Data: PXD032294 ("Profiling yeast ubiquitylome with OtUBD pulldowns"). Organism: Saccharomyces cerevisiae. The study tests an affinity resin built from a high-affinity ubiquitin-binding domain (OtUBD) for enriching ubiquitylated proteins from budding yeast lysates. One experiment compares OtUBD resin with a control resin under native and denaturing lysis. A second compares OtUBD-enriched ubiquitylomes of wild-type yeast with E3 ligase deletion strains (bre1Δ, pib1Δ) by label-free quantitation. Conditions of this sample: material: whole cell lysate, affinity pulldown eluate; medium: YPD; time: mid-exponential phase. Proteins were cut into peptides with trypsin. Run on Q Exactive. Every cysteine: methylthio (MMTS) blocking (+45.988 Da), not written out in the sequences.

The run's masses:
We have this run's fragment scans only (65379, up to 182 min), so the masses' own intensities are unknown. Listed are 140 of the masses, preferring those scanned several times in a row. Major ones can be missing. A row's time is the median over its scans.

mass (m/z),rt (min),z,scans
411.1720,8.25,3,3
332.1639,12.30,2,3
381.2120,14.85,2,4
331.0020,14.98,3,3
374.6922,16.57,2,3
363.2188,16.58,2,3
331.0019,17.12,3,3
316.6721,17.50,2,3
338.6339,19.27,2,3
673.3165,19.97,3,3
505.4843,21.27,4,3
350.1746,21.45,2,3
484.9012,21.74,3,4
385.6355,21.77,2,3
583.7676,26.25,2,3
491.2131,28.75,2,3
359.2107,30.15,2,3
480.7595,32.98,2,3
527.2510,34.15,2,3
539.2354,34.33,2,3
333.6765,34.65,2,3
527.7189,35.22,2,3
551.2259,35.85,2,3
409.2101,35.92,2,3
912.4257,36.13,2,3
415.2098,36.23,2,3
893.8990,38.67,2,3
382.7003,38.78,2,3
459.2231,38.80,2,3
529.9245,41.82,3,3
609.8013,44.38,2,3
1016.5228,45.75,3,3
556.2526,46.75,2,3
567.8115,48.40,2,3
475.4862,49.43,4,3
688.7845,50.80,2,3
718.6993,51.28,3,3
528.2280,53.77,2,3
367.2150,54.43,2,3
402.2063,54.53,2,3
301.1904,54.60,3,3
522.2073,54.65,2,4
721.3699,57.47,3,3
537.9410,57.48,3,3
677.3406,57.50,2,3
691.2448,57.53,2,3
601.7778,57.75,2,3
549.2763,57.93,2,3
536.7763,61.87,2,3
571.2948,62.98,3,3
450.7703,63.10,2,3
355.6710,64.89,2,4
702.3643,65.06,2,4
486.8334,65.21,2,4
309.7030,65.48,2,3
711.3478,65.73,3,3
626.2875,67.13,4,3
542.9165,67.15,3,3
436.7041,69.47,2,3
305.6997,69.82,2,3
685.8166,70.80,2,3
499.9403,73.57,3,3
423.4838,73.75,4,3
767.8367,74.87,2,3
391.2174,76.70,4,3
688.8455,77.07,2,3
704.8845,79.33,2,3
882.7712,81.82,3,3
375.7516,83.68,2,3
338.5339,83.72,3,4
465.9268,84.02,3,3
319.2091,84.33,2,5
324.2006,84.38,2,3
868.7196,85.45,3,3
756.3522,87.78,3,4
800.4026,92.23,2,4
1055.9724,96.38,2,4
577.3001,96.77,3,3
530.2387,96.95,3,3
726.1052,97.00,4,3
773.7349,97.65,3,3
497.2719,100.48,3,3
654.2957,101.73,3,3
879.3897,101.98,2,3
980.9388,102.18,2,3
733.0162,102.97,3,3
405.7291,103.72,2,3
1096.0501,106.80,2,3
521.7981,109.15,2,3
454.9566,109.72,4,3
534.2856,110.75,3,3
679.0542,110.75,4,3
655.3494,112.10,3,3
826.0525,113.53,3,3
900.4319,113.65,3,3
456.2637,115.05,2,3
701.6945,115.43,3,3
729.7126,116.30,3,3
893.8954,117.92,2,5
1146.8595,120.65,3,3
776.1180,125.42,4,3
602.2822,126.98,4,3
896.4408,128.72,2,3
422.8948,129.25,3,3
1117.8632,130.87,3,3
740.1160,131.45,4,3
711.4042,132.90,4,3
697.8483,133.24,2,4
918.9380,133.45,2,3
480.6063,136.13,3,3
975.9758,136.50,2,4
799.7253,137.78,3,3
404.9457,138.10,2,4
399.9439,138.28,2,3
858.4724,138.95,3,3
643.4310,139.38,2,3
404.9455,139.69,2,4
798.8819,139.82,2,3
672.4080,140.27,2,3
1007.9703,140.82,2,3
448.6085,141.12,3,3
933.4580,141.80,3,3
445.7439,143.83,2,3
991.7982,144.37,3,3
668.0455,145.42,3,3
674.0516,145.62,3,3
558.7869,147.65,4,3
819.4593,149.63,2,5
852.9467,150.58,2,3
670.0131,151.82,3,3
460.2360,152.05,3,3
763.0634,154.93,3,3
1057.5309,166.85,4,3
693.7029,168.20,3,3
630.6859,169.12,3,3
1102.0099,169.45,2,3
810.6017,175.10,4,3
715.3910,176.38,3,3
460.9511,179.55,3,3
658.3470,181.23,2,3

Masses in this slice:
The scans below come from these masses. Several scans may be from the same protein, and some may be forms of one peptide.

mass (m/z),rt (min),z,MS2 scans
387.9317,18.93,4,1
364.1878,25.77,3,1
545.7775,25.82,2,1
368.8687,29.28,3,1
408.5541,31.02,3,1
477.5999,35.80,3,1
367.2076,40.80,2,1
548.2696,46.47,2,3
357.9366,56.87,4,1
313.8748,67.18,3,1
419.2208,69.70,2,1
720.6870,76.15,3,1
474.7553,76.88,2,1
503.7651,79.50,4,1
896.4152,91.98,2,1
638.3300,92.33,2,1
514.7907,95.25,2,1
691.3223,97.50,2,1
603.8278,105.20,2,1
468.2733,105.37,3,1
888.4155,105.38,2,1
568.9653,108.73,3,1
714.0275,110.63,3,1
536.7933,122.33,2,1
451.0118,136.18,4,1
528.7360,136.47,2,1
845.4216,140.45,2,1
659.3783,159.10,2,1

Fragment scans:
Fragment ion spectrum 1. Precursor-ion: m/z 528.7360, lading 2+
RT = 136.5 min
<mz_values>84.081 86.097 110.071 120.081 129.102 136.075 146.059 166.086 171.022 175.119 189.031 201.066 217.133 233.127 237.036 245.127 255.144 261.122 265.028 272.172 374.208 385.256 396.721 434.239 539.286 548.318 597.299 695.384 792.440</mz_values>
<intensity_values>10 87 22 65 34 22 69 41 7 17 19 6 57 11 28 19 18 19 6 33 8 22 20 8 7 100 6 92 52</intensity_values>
Possible sequences:
1) DCPFYIPR 0.99
Protein: tRNA (uracil-O(2)-)-methyltransferase (TRM44, Q02648)
Interpreted peaks: Imm-L/I at 86.097, Imm-F at 120.081, Imm-Y at 136.075, y1+ at 175.119, internal PF-CO at 217.133, a2+ at 237.036, internal PF at 245.127, y2-NH3+ at 255.144, b2+ at 265.028, y2+ at 272.172, internal YIP at 374.208, y3+ at 385.256, y6++ at 396.721, y4+ at 548.318, y5+ at 695.384, y6+ at 792.440

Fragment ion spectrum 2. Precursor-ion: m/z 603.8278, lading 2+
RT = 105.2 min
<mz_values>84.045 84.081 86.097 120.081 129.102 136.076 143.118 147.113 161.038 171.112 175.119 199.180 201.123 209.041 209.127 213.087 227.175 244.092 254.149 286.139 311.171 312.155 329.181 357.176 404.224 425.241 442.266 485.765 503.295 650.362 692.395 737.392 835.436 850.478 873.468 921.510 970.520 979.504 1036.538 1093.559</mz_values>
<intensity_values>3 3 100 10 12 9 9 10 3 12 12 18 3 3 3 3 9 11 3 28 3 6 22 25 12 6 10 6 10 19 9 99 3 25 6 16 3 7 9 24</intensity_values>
Possible sequences:
1) IGDAISFVTQR 0.99
Protein: ATP-dependent RNA helicase DBP8 (DBP8, P38719)
Interpreted peaks: Imm-Q-NH3 at 84.045, Imm-L/I at 86.097, Imm-F at 120.081, a2+ at 143.118, b2+ at 171.112, y1+ at 175.119, internal IS at 201.123, internal GDA at 244.092, b3+ at 286.139, a4+ at 329.181, b4+ at 357.176, y3+ at 404.224, y4+ at 503.295, y5+ at 650.362, y6+ at 737.392, y7+ at 850.478, y8+ at 921.510, y9+ at 1036.538, y10+ at 1093.559

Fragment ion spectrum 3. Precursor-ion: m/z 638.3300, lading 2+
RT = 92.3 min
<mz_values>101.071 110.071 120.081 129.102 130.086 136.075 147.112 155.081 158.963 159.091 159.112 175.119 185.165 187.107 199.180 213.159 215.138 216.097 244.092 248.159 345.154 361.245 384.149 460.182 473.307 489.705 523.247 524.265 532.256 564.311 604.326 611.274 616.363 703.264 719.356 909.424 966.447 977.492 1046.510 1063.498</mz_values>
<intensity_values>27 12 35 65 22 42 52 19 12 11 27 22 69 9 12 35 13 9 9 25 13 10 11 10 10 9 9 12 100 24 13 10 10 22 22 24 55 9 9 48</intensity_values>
Possible sequences: unassigned

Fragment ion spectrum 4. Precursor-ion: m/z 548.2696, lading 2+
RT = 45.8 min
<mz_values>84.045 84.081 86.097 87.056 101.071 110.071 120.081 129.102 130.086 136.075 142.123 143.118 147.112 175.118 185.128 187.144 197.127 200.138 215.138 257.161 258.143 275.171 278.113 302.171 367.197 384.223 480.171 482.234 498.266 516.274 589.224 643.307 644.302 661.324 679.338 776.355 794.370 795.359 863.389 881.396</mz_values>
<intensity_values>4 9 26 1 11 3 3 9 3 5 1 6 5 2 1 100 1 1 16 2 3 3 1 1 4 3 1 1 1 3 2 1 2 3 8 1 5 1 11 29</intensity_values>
Possible sequences: none found

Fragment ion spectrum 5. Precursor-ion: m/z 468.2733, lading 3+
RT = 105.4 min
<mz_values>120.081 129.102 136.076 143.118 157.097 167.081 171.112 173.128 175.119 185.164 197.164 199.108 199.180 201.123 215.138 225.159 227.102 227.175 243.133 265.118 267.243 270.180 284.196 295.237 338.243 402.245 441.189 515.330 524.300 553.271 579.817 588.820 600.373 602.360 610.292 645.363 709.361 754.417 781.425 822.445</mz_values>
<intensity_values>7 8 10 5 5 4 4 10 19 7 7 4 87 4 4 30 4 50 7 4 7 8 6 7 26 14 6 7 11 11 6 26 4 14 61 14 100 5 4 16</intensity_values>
Possible sequences:
1) ILEYIETPLRR 0.90
Protein: AP-1 complex subunit beta-1 (APL2, P36000)
Interpreted peaks: Imm-Y at 136.076, y1+ at 175.119, a2+ at 199.180, b2+ at 227.175, y8++ at 524.300, y9-H2O++ at 579.817, y9++ at 588.820, y10++ at 645.363, y6-NH3+ at 754.417

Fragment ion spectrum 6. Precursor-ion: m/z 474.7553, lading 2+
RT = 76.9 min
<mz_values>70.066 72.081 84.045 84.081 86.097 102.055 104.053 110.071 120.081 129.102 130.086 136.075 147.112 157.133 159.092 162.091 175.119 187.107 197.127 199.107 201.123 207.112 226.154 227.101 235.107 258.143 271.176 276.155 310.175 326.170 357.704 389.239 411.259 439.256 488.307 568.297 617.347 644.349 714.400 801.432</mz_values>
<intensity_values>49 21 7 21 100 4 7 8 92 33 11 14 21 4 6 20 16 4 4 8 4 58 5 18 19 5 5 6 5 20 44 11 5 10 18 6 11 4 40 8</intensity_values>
Possible sequences:
1) FSPEVLEK 0.99
Protein: AP-1 complex subunit beta-1 (APL2, P36000)
Interpreted peaks: Imm-P at 70.066, Imm-V at 72.081, Imm-E-H2O at 84.045, Imm-K-NH3 at 84.081, Imm-L/I at 86.097, Imm-E at 102.055, Imm-F at 120.081, y1-H2O+ at 129.102, y1-NH3+ at 130.086, y1+ at 147.112, internal PE-CO at 199.107, a2+ at 207.112, internal PE at 227.101, b2+ at 235.107, y2-H2O+ at 258.143, y2+ at 276.155, internal PEV at 326.170, y6++ at 357.704, y3+ at 389.239, internal PEVL at 439.256, y4+ at 488.307, internal PEVLE at 568.297, y5+ at 617.347, y6+ at 714.400, y7+ at 801.432

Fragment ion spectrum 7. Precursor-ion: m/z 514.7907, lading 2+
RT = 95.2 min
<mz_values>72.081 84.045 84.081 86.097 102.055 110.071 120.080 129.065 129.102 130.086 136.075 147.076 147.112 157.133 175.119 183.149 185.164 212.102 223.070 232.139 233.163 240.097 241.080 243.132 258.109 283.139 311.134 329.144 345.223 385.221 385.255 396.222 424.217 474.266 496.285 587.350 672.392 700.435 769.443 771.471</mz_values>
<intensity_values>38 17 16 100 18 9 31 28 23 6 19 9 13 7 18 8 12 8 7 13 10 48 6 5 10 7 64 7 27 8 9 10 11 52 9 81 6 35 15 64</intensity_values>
Possible sequences:
1) EQALLELGR 0.99
Protein: Protein CAF40 (CAF40, P53829)
Interpreted peaks: Imm-E-H2O at 84.045, Imm-L/I at 86.097, a1+ at 102.055, y1+ at 175.119, y2+ at 232.139, b2-H2O+ at 240.097, b2-NH3+ at 241.080, internal LE at 243.132, b2+ at 258.109, b3-H2O+ at 311.134, b3+ at 329.144, y3+ at 345.223, b4-H2O+ at 424.217, y4+ at 474.266, y5+ at 587.350, y6+ at 700.435, y7+ at 771.471

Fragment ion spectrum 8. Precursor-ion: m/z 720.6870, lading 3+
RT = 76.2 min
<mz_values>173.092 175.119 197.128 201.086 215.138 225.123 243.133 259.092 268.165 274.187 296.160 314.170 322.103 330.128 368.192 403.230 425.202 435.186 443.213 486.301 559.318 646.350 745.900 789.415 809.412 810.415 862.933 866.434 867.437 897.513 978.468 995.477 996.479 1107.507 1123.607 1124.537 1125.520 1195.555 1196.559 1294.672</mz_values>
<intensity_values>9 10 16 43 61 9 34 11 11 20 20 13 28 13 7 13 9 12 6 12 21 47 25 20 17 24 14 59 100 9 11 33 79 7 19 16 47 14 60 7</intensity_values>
Possible sequences: no reliable match

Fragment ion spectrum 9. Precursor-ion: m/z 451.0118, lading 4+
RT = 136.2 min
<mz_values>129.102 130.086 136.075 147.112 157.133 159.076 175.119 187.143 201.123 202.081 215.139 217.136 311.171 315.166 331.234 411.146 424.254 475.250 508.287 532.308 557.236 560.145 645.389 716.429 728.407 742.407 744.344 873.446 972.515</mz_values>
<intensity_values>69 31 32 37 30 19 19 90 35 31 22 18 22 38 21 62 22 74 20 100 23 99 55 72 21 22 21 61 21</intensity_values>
Possible sequences:
1) KKENELMVLALSNLAK 0.99
Protein: Ribosome assembly protein RRB1 (RRB1, Q04225)
Interpreted peaks: b2++ at 129.102, y1-NH3+ at 130.086, y1+ at 147.112, y2-NH3+ at 201.123, internal SN at 202.081, b5++ at 315.166, y3+ at 331.234, y5+ at 532.308, y6+ at 645.389, y7+ at 716.429, b6+ at 742.407, b7+ at 873.446, b8+ at 972.515

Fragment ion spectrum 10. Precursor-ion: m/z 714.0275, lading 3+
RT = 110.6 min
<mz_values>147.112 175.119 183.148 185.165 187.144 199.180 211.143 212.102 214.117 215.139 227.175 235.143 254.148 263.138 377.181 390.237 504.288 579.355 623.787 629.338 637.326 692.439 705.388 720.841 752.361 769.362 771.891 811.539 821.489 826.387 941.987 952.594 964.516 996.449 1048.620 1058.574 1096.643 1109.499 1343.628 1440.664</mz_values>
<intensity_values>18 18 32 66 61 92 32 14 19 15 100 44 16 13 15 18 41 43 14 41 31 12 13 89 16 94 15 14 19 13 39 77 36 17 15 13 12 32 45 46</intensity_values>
Possible sequences:
1) LLYVNPPPHLEDDTPYTR 0.99
Protein: Large subunit GTPase 1 (LSG1, P53145)
Interpreted peaks: y1+ at 175.119, a2+ at 199.180, internal NP at 212.102, internal VN at 214.117, b2+ at 227.175, internal YV-CO at 235.143, internal YV at 263.138, internal YVN at 377.181, b3+ at 390.237, y10++ at 623.787, y5+ at 637.326, y12++ at 720.841, y6+ at 752.361, y13++ at 769.362, y14++ at 826.387, y9+ at 1109.499, y11+ at 1343.628, y12+ at 1440.664

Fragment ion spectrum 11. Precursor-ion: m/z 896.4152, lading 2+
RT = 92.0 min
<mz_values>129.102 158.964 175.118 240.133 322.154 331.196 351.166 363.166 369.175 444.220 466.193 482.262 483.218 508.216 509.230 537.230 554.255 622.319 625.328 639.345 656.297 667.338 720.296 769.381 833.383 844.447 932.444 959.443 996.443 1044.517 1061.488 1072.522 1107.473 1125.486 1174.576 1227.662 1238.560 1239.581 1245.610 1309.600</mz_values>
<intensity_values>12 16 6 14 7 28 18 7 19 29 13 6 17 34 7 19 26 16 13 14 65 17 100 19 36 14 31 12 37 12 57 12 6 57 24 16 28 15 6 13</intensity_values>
Possible sequences:
1) (-17.03)-QKENAIEYLPDGEM(+15.99)R 0.99
Protein: Large subunit GTPase 1 (LSG1, P53145)
Interpreted peaks: y1+ at 175.118, b2+ at 240.133, y2+ at 322.154, b3-H2O+ at 351.166, b3+ at 369.175, y4-CH4SO+ at 444.220, b4-NH3+ at 466.193, b4+ at 483.218, y4+ at 508.216, b5-NH3+ at 537.230, b5+ at 554.255, a6+ at 639.345, y6-CH4SO+ at 656.297, b6+ at 667.338, y6+ at 720.296, y7-CH4SO+ at 769.381, y7+ at 833.383, y8-CH4SO+ at 932.444, b8+ at 959.443, y8+ at 996.443, y9-CH4SO+ at 1061.488, b9+ at 1072.522, y9-H2O+ at 1107.473, y9+ at 1125.486, y10-CH4SO+ at 1174.576, y10+ at 1238.560, y11-CH4SO+ at 1245.610, y11+ at 1309.600

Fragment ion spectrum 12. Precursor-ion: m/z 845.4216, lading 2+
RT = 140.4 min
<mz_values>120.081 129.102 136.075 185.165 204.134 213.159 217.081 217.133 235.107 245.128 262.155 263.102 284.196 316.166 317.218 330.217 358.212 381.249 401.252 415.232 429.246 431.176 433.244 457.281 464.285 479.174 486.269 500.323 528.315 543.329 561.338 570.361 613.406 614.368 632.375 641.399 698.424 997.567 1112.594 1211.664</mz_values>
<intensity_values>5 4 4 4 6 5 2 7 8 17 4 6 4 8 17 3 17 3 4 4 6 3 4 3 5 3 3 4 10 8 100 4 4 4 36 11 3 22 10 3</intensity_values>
Possible sequences:
1) DFTDVDPQEIELIR 0.90
Protein: ATP-dependent helicase HRQ1 (HRQ1, Q05549)
Interpreted peaks: Imm-F at 120.081, a2+ at 235.107, b2+ at 263.102, b4+ at 479.174, y8+ at 997.567, y9+ at 1112.594, y10+ at 1211.664

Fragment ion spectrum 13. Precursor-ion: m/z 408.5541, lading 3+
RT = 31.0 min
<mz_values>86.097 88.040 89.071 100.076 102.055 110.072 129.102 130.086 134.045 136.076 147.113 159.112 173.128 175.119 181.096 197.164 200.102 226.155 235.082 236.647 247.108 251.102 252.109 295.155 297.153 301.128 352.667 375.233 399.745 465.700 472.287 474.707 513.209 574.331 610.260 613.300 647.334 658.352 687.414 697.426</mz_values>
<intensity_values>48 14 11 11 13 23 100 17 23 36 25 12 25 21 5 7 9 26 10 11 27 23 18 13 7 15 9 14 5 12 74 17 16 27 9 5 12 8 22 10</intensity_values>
Possible sequences:
1) NHSSTPKPSLR 0.99
Protein: E3 ubiquitin-protein ligase linker protein MMS1 (MMS1, Q06211)
Interpreted peaks: Imm-L/I at 86.097, Imm-H at 110.072, y1+ at 175.119, b2-NH3+ at 235.082, y4++ at 236.647, b2+ at 252.109, y3+ at 375.233, y7++ at 399.745, y4+ at 472.287

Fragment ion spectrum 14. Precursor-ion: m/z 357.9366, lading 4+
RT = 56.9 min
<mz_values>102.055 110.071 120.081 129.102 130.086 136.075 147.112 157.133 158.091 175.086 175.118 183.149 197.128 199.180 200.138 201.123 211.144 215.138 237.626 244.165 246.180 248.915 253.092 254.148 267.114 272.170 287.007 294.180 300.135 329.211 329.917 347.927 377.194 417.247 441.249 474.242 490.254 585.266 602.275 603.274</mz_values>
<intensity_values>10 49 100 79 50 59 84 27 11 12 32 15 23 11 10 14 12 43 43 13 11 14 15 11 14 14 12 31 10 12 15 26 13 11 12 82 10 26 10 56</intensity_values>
Possible sequences:
1) KKEHSAYGSFFK 0.90
Protein: ATP-dependent RNA helicase DBP3 (DBP3, P20447)
Interpreted peaks: Imm-E at 102.055, Imm-H at 110.071, Imm-F at 120.081, b2++ at 129.102, y1-NH3+ at 130.086, Imm-Y at 136.075, y1+ at 147.112, y2+ at 294.180, y3+ at 441.249

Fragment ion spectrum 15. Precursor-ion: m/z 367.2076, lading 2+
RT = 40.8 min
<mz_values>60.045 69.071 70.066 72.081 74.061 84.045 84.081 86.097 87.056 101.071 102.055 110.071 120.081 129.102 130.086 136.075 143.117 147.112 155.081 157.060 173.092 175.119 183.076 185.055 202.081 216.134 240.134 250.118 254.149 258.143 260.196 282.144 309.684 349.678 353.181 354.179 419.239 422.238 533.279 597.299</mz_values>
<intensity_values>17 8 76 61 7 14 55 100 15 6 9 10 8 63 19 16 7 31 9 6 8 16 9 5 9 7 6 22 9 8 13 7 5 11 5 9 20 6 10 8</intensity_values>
Possible sequences:
1) TVGGLMR 0.35
2) something unlisted 0.65
Protein: ATP-dependent RNA helicase DBP8 (DBP8, P38719), if the peptide is right
Interpreted peaks: Imm-V at 72.081, a1+ at 74.061, Imm-L/I at 86.097, y1+ at 175.119, b3-H2O+ at 240.134, b3+ at 258.143, y3+ at 419.239, y5+ at 533.279

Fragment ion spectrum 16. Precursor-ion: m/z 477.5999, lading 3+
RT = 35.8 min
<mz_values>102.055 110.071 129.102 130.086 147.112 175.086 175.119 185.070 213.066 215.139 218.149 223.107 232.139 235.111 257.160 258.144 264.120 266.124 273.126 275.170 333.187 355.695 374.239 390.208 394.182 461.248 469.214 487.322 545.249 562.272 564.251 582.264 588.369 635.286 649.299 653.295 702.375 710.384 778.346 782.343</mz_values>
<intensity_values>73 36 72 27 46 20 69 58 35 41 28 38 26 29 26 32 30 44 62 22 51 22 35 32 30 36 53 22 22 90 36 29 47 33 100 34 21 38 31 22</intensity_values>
Possible sequences:
1) KKQEEAETLVQK 0.99
Protein: Ribosome assembly protein RRB1 (RRB1, Q04225)
Interpreted peaks: Imm-E at 102.055, b2++ at 129.102, y1-NH3+ at 130.086, y1+ at 147.112, y2-H2O+ at 257.160, y2-NH3+ at 258.144, y2+ at 275.170, y3+ at 374.239, y4+ at 487.322, y5+ at 588.369

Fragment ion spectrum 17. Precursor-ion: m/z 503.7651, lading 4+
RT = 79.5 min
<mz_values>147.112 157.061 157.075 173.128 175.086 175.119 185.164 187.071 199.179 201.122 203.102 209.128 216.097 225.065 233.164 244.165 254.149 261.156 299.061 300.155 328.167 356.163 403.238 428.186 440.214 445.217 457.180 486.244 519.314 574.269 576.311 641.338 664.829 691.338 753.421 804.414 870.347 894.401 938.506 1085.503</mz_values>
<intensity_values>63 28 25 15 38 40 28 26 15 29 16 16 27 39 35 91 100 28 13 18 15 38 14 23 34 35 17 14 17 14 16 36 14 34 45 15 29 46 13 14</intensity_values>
Possible sequences:
1) IGELSALTEQSNKPYHPK 0.90
Protein: Protein DSF2 (DSF2, P38213)
Interpreted peaks: y1+ at 147.112, y2+ at 244.165, b3+ at 300.155, y5+ at 641.338, y11++ at 664.829

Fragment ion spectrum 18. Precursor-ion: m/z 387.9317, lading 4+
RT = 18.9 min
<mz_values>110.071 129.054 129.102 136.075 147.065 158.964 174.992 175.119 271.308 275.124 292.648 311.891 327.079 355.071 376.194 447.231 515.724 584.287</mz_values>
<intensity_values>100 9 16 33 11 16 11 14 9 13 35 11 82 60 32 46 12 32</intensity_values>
Possible sequences:
1) LHHNQDGYHASNR 0.90
Protein: ATP-dependent helicase HRQ1 (HRQ1, Q05549)
Interpreted peaks: Imm-H at 110.071, Imm-Y at 136.075, y1+ at 175.119, internal HH at 275.124, y5++ at 292.648, y3+ at 376.194, y4+ at 447.231, y9-NH3++ at 515.724, y5+ at 584.287

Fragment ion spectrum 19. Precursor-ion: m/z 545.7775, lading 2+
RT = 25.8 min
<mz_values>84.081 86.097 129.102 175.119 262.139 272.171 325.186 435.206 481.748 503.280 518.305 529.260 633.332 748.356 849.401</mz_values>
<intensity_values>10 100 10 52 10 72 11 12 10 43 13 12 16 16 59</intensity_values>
Possible sequences:
1) AGLTDDSQKR 0.99
Protein: Phospho-2-dehydro-3-deoxyheptonate aldolase, phenylalanine-inhibited (ARO3, P14843)
Interpreted peaks: Imm-K-NH3 at 84.081, Imm-L/I at 86.097, y1+ at 175.119, b4-H2O+ at 325.186, y8++ at 481.748, y4+ at 518.305, y5+ at 633.332, y6+ at 748.356, y7+ at 849.401

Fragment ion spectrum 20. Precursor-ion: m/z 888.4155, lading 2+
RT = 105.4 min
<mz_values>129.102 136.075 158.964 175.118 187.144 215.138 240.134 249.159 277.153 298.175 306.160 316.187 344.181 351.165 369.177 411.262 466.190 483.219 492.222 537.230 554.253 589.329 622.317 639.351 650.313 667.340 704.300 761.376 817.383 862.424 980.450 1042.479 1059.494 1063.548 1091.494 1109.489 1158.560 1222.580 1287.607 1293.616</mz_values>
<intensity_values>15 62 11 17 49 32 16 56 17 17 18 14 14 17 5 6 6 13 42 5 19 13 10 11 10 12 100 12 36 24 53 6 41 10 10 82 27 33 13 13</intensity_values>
Against scan 11, this peptide measures about 16.00 Da lighter. Recurring here: scan 11's b2+, b3+, b4+, b5+, b6+ and y1+. Shifted by that mass: that scan's y2+ to 306.160, y4+ to 492.222, y6+ to 704.300, y7+ to 817.383, y8+ to 980.450.
Possible sequences:
1) (-17.03)-QKENAIEYLPDGEMR 0.99
Protein: Large subunit GTPase 1 (LSG1, P53145)
Interpreted peaks: Imm-Y at 136.075, y1+ at 175.118, b2+ at 240.134, internal YL-CO at 249.159, internal YL at 277.153, y2+ at 306.160, b3-H2O+ at 351.165, b3+ at 369.177, b4-NH3+ at 466.190, b4+ at 483.219, y4+ at 492.222, b5-NH3+ at 537.230, b5+ at 554.253, b6-NH3+ at 650.313, b6+ at 667.340, y6+ at 704.300, y7+ at 817.383, y8+ at 980.450, y9+ at 1109.489, y10+ at 1222.580, y11+ at 1293.616

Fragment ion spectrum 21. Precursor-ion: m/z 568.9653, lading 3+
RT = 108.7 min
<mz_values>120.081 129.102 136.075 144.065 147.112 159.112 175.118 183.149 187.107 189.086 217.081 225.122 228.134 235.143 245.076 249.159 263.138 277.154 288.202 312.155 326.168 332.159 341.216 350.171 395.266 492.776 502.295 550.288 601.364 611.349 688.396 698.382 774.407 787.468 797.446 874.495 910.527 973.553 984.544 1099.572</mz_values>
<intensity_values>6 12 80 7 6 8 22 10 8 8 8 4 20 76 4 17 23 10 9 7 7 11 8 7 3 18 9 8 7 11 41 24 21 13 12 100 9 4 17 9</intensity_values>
Possible sequences:
1) DTIYIDPIGGDKELR 0.90
Protein: E3 ubiquitin-protein ligase linker protein MMS1 (MMS1, Q06211)
Interpreted peaks: Imm-Y at 136.075, y1+ at 175.118, a2+ at 189.086, b2+ at 217.081, y2+ at 288.202, b3-H2O+ at 312.155, internal IDP at 326.168, y9++ at 492.776, y10++ at 550.288, y7+ at 774.407, y9+ at 984.544, y10+ at 1099.572
Apparently also in the isolation window: INLVSPPELR [z=2] - b2+ at 228.134, b3+ at 341.216, y5+ at 611.349, y6+ at 698.382, y7+ at 797.446, y8+ at 910.527

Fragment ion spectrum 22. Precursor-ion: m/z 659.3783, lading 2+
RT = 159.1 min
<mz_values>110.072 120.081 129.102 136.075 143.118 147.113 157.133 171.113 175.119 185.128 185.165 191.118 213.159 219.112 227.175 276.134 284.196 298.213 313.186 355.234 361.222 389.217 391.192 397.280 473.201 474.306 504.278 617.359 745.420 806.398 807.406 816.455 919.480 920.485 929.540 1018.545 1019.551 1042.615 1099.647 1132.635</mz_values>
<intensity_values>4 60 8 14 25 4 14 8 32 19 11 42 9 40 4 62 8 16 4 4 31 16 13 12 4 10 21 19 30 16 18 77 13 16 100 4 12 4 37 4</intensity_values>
Possible sequences:
1) AFGILAQLITDR 0.99
Protein: Citrate synthase, peroxisomal (CIT2, P08679)
Interpreted peaks: Imm-F at 120.081, internal GI-CO at 143.118, internal LA-CO at 157.133, internal GI at 171.113, y1+ at 175.119, internal LA at 185.128, a2+ at 191.118, b2+ at 219.112, internal IL at 227.175, b3+ at 276.134, internal GIL at 284.196, internal ILA at 298.213, internal LAQ at 313.186, internal QLI at 355.234, a4+ at 361.222, b4+ at 389.217, y3+ at 391.192, y4+ at 504.278, y5+ at 617.359, y6+ at 745.420, y7+ at 816.455, y8+ at 929.540, y9+ at 1042.615, y10+ at 1099.647

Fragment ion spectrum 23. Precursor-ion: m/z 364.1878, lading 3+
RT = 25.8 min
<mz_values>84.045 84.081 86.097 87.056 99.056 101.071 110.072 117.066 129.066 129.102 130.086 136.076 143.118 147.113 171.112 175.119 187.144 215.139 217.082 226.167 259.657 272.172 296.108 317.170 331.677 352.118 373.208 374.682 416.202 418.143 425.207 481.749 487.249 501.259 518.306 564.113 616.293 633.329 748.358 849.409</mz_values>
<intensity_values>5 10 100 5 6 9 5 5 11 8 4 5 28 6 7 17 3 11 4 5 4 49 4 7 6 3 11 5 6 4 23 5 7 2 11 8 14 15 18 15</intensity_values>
The same neutral mass as scan 19, in a different charge state and at about the same time. The peaks in common include scan 19's y1+, y4+, y5+, y6+, y7+ and y8++.
Possible sequences:
1) AGLTDDSQKR 0.99
Protein: Phospho-2-dehydro-3-deoxyheptonate aldolase, phenylalanine-inhibited (ARO3, P14843)
Interpreted peaks: Imm-Q-NH3 at 84.045, Imm-K-NH3 at 84.081, Imm-L/I at 86.097, a2+ at 101.071, b2+ at 129.066, internal GL-CO at 143.118, internal GL at 171.112, y1+ at 175.119, internal LT-CO at 187.144, internal LT at 215.139, internal TD at 217.082, y4++ at 259.657, y5++ at 317.170, y6++ at 374.682, y7-H2O++ at 416.202, y7++ at 425.207, y8++ at 481.749, y9-H2O++ at 501.259, y4+ at 518.306, y5+ at 633.329, y6+ at 748.358, y7+ at 849.409

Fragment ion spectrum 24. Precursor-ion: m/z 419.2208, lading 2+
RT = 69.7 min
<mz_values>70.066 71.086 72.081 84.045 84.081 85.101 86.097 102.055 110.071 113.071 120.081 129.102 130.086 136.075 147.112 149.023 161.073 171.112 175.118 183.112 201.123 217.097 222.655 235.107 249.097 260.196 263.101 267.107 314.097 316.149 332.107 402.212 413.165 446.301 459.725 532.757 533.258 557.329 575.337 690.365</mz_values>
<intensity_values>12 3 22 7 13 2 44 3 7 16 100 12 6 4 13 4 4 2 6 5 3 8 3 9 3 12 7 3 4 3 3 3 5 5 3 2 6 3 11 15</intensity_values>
Possible sequences:
1) FDESVLK 0.99
Protein: tRNA (uracil-O(2)-)-methyltransferase (TRM44, Q02648)
Interpreted peaks: Imm-V at 72.081, Imm-E-H2O at 84.045, Imm-K-NH3 at 84.081, Imm-L/I at 86.097, Imm-E at 102.055, Imm-F at 120.081, y1-H2O+ at 129.102, y1-NH3+ at 130.086, y1+ at 147.112, a2+ at 235.107, y2+ at 260.196, b2+ at 263.101, internal DES-H2O at 314.097, internal ESV at 316.149, internal DES at 332.107, y5-H2O+ at 557.329, y5+ at 575.337, y6+ at 690.365

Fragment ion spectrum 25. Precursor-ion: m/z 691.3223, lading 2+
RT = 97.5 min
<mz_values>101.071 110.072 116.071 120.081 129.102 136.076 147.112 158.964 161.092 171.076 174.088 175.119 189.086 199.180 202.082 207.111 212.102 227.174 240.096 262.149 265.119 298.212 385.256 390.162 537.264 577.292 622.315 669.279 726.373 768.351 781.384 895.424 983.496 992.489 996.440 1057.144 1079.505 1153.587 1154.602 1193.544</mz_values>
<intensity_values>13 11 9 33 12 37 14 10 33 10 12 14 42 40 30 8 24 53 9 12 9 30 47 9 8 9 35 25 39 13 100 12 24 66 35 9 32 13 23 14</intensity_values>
Possible sequences:
1) STNSPNPFNFEK 0.99
Protein: Protein DSF2 (DSF2, P38213)
Interpreted peaks: Imm-F at 120.081, y1-H2O+ at 129.102, y1+ at 147.112, a2+ at 161.092, b2-H2O+ at 171.076, b2+ at 189.086, b4+ at 390.162, y4+ at 537.264, y6+ at 781.384, y7+ at 895.424, y8+ at 992.489, y9+ at 1079.505, y10+ at 1193.544

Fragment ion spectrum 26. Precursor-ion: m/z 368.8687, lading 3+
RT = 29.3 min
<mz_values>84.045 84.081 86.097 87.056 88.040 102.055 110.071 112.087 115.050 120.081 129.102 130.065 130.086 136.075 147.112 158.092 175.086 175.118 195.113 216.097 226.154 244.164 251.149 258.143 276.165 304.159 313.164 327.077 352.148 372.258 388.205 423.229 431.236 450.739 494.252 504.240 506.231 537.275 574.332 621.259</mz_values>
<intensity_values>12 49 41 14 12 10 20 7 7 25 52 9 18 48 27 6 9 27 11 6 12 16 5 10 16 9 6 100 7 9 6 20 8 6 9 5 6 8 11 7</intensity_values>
Possible sequences:
1) DKRPANFTR 0.99
Protein: Target of rapamycin complex 2 subunit TSC11 (TSC11, P40061)
Interpreted peaks: Imm-K-NH3 at 84.081, Imm-N at 87.056, a1+ at 88.040, Imm-R-NH3 at 112.087, Imm-F at 120.081, y1-NH3+ at 158.092, y1+ at 175.118, y2+ at 276.165, y3+ at 423.229, y7++ at 431.236, y4+ at 537.275

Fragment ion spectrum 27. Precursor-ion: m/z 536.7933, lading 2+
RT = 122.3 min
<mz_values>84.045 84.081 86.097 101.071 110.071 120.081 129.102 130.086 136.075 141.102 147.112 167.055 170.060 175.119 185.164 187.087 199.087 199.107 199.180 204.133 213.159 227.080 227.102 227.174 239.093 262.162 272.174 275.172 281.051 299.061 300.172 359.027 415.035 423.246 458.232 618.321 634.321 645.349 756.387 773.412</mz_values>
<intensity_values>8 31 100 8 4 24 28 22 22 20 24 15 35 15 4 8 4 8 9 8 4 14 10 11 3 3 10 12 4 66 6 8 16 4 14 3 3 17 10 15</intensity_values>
Possible sequences:
1) LWQLELDR 0.90
Protein: General transcription and DNA repair factor IIH subunit TFB2 (TFB2, Q02939)
Interpreted peaks: Imm-E-H2O at 84.045, Imm-L/I at 86.097, Imm-Q at 101.071, y1+ at 175.119, a2+ at 272.174, b2+ at 300.172, y5+ at 645.349, y6-NH3+ at 756.387, y6+ at 773.412

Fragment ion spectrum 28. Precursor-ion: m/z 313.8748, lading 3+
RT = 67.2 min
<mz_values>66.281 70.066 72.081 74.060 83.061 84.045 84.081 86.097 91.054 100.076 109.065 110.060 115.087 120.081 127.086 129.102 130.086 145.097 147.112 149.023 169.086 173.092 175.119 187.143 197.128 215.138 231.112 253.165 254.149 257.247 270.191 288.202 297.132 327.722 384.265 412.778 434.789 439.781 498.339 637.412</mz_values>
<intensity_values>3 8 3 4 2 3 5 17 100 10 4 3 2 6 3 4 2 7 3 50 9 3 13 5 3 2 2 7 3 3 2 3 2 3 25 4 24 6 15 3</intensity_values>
Possible sequences:
1) ATLRPLLR 0.99
Protein: Heat shock protein 60, mitochondrial (HSP60, P19882)
Interpreted peaks: Imm-P at 70.066, Imm-T at 74.060, Imm-L/I at 86.097, a2+ at 145.097, b2+ at 173.092, y1+ at 175.119, y2-H2O+ at 270.191, y2+ at 288.202, y5++ at 327.722, y6++ at 384.265, y7++ at 434.789, y4+ at 498.339, y5-NH3+ at 637.412

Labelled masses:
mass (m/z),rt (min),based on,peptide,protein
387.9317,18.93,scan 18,LHHNQDGYHASNR,HRQ1
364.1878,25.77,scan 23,AGLTDDSQKR,ARO3
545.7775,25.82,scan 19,AGLTDDSQKR,ARO3
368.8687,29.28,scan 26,DKRPANFTR,TSC11
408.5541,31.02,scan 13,NHSSTPKPSLR,MMS1
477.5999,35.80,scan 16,KKQEEAETLVQK,RRB1
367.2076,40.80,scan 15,TVGGLMR (only a guess),"DBP8, if the peptide is right"
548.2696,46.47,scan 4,unknown,-
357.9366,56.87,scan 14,KKEHSAYGSFFK,DBP3
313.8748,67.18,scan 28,ATLRPLLR,HSP60
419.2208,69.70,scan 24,FDESVLK,TRM44
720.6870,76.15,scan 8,unknown,-
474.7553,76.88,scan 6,FSPEVLEK,APL2
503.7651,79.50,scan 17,IGELSALTEQSNKPYHPK,DSF2
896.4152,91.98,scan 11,(-17.03)-QKENAIEYLPDGEM(+15.99)R,LSG1
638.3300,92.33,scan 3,unknown,-
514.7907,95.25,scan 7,EQALLELGR,CAF40
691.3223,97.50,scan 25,STNSPNPFNFEK,DSF2
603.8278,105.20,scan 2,IGDAISFVTQR,DBP8
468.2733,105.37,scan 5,ILEYIETPLRR,APL2
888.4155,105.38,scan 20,(-17.03)-QKENAIEYLPDGEMR,LSG1
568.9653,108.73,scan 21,DTIYIDPIGGDKELR,MMS1
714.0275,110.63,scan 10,LLYVNPPPHLEDDTPYTR,LSG1
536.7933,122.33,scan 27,LWQLELDR,TFB2
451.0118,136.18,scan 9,KKENELMVLALSNLAK,RRB1
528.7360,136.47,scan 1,DCPFYIPR,TRM44
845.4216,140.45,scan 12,DFTDVDPQEIELIR,HRQ1
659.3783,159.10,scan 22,AFGILAQLITDR,CIT2

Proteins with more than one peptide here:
- Scans 1 and 24: 2 peptides of tRNA (uracil-O(2)-)-methyltransferase (TRM44, Q02648). These scans cover residues 91-97 and 185-192 of its 567 residues.
- Scans 5 and 6: 2 peptides of AP-1 complex subunit beta-1 (APL2, P36000). These scans cover residues 131-141 and 576-583 of its 726 residues.
- Scans 9 and 16: 2 peptides of Ribosome assembly protein RRB1 (RRB1, Q04225). These scans cover residues 72-83 and 162-177 of its 511 residues.
- Scans 10, 11 and 20: 2 peptides of Large subunit GTPase 1 (LSG1, P53145). These scans cover residues 38-52 and 496-513 of its 640 residues.
- Scans 12 and 18: 2 peptides of ATP-dependent helicase HRQ1 (HRQ1, Q05549). These scans cover residues 715-727 and 811-824 of its 1077 residues.
- Scans 13 and 21: 2 peptides of E3 ubiquitin-protein ligase linker protein MMS1 (MMS1, Q06211). These scans cover residues 687-701 and 1280-1290 of its 1407 residues.
- Scans 17 and 25: 2 peptides of Protein DSF2 (DSF2, P38213). These scans cover residues 202-213 and 480-497 of its 736 residues.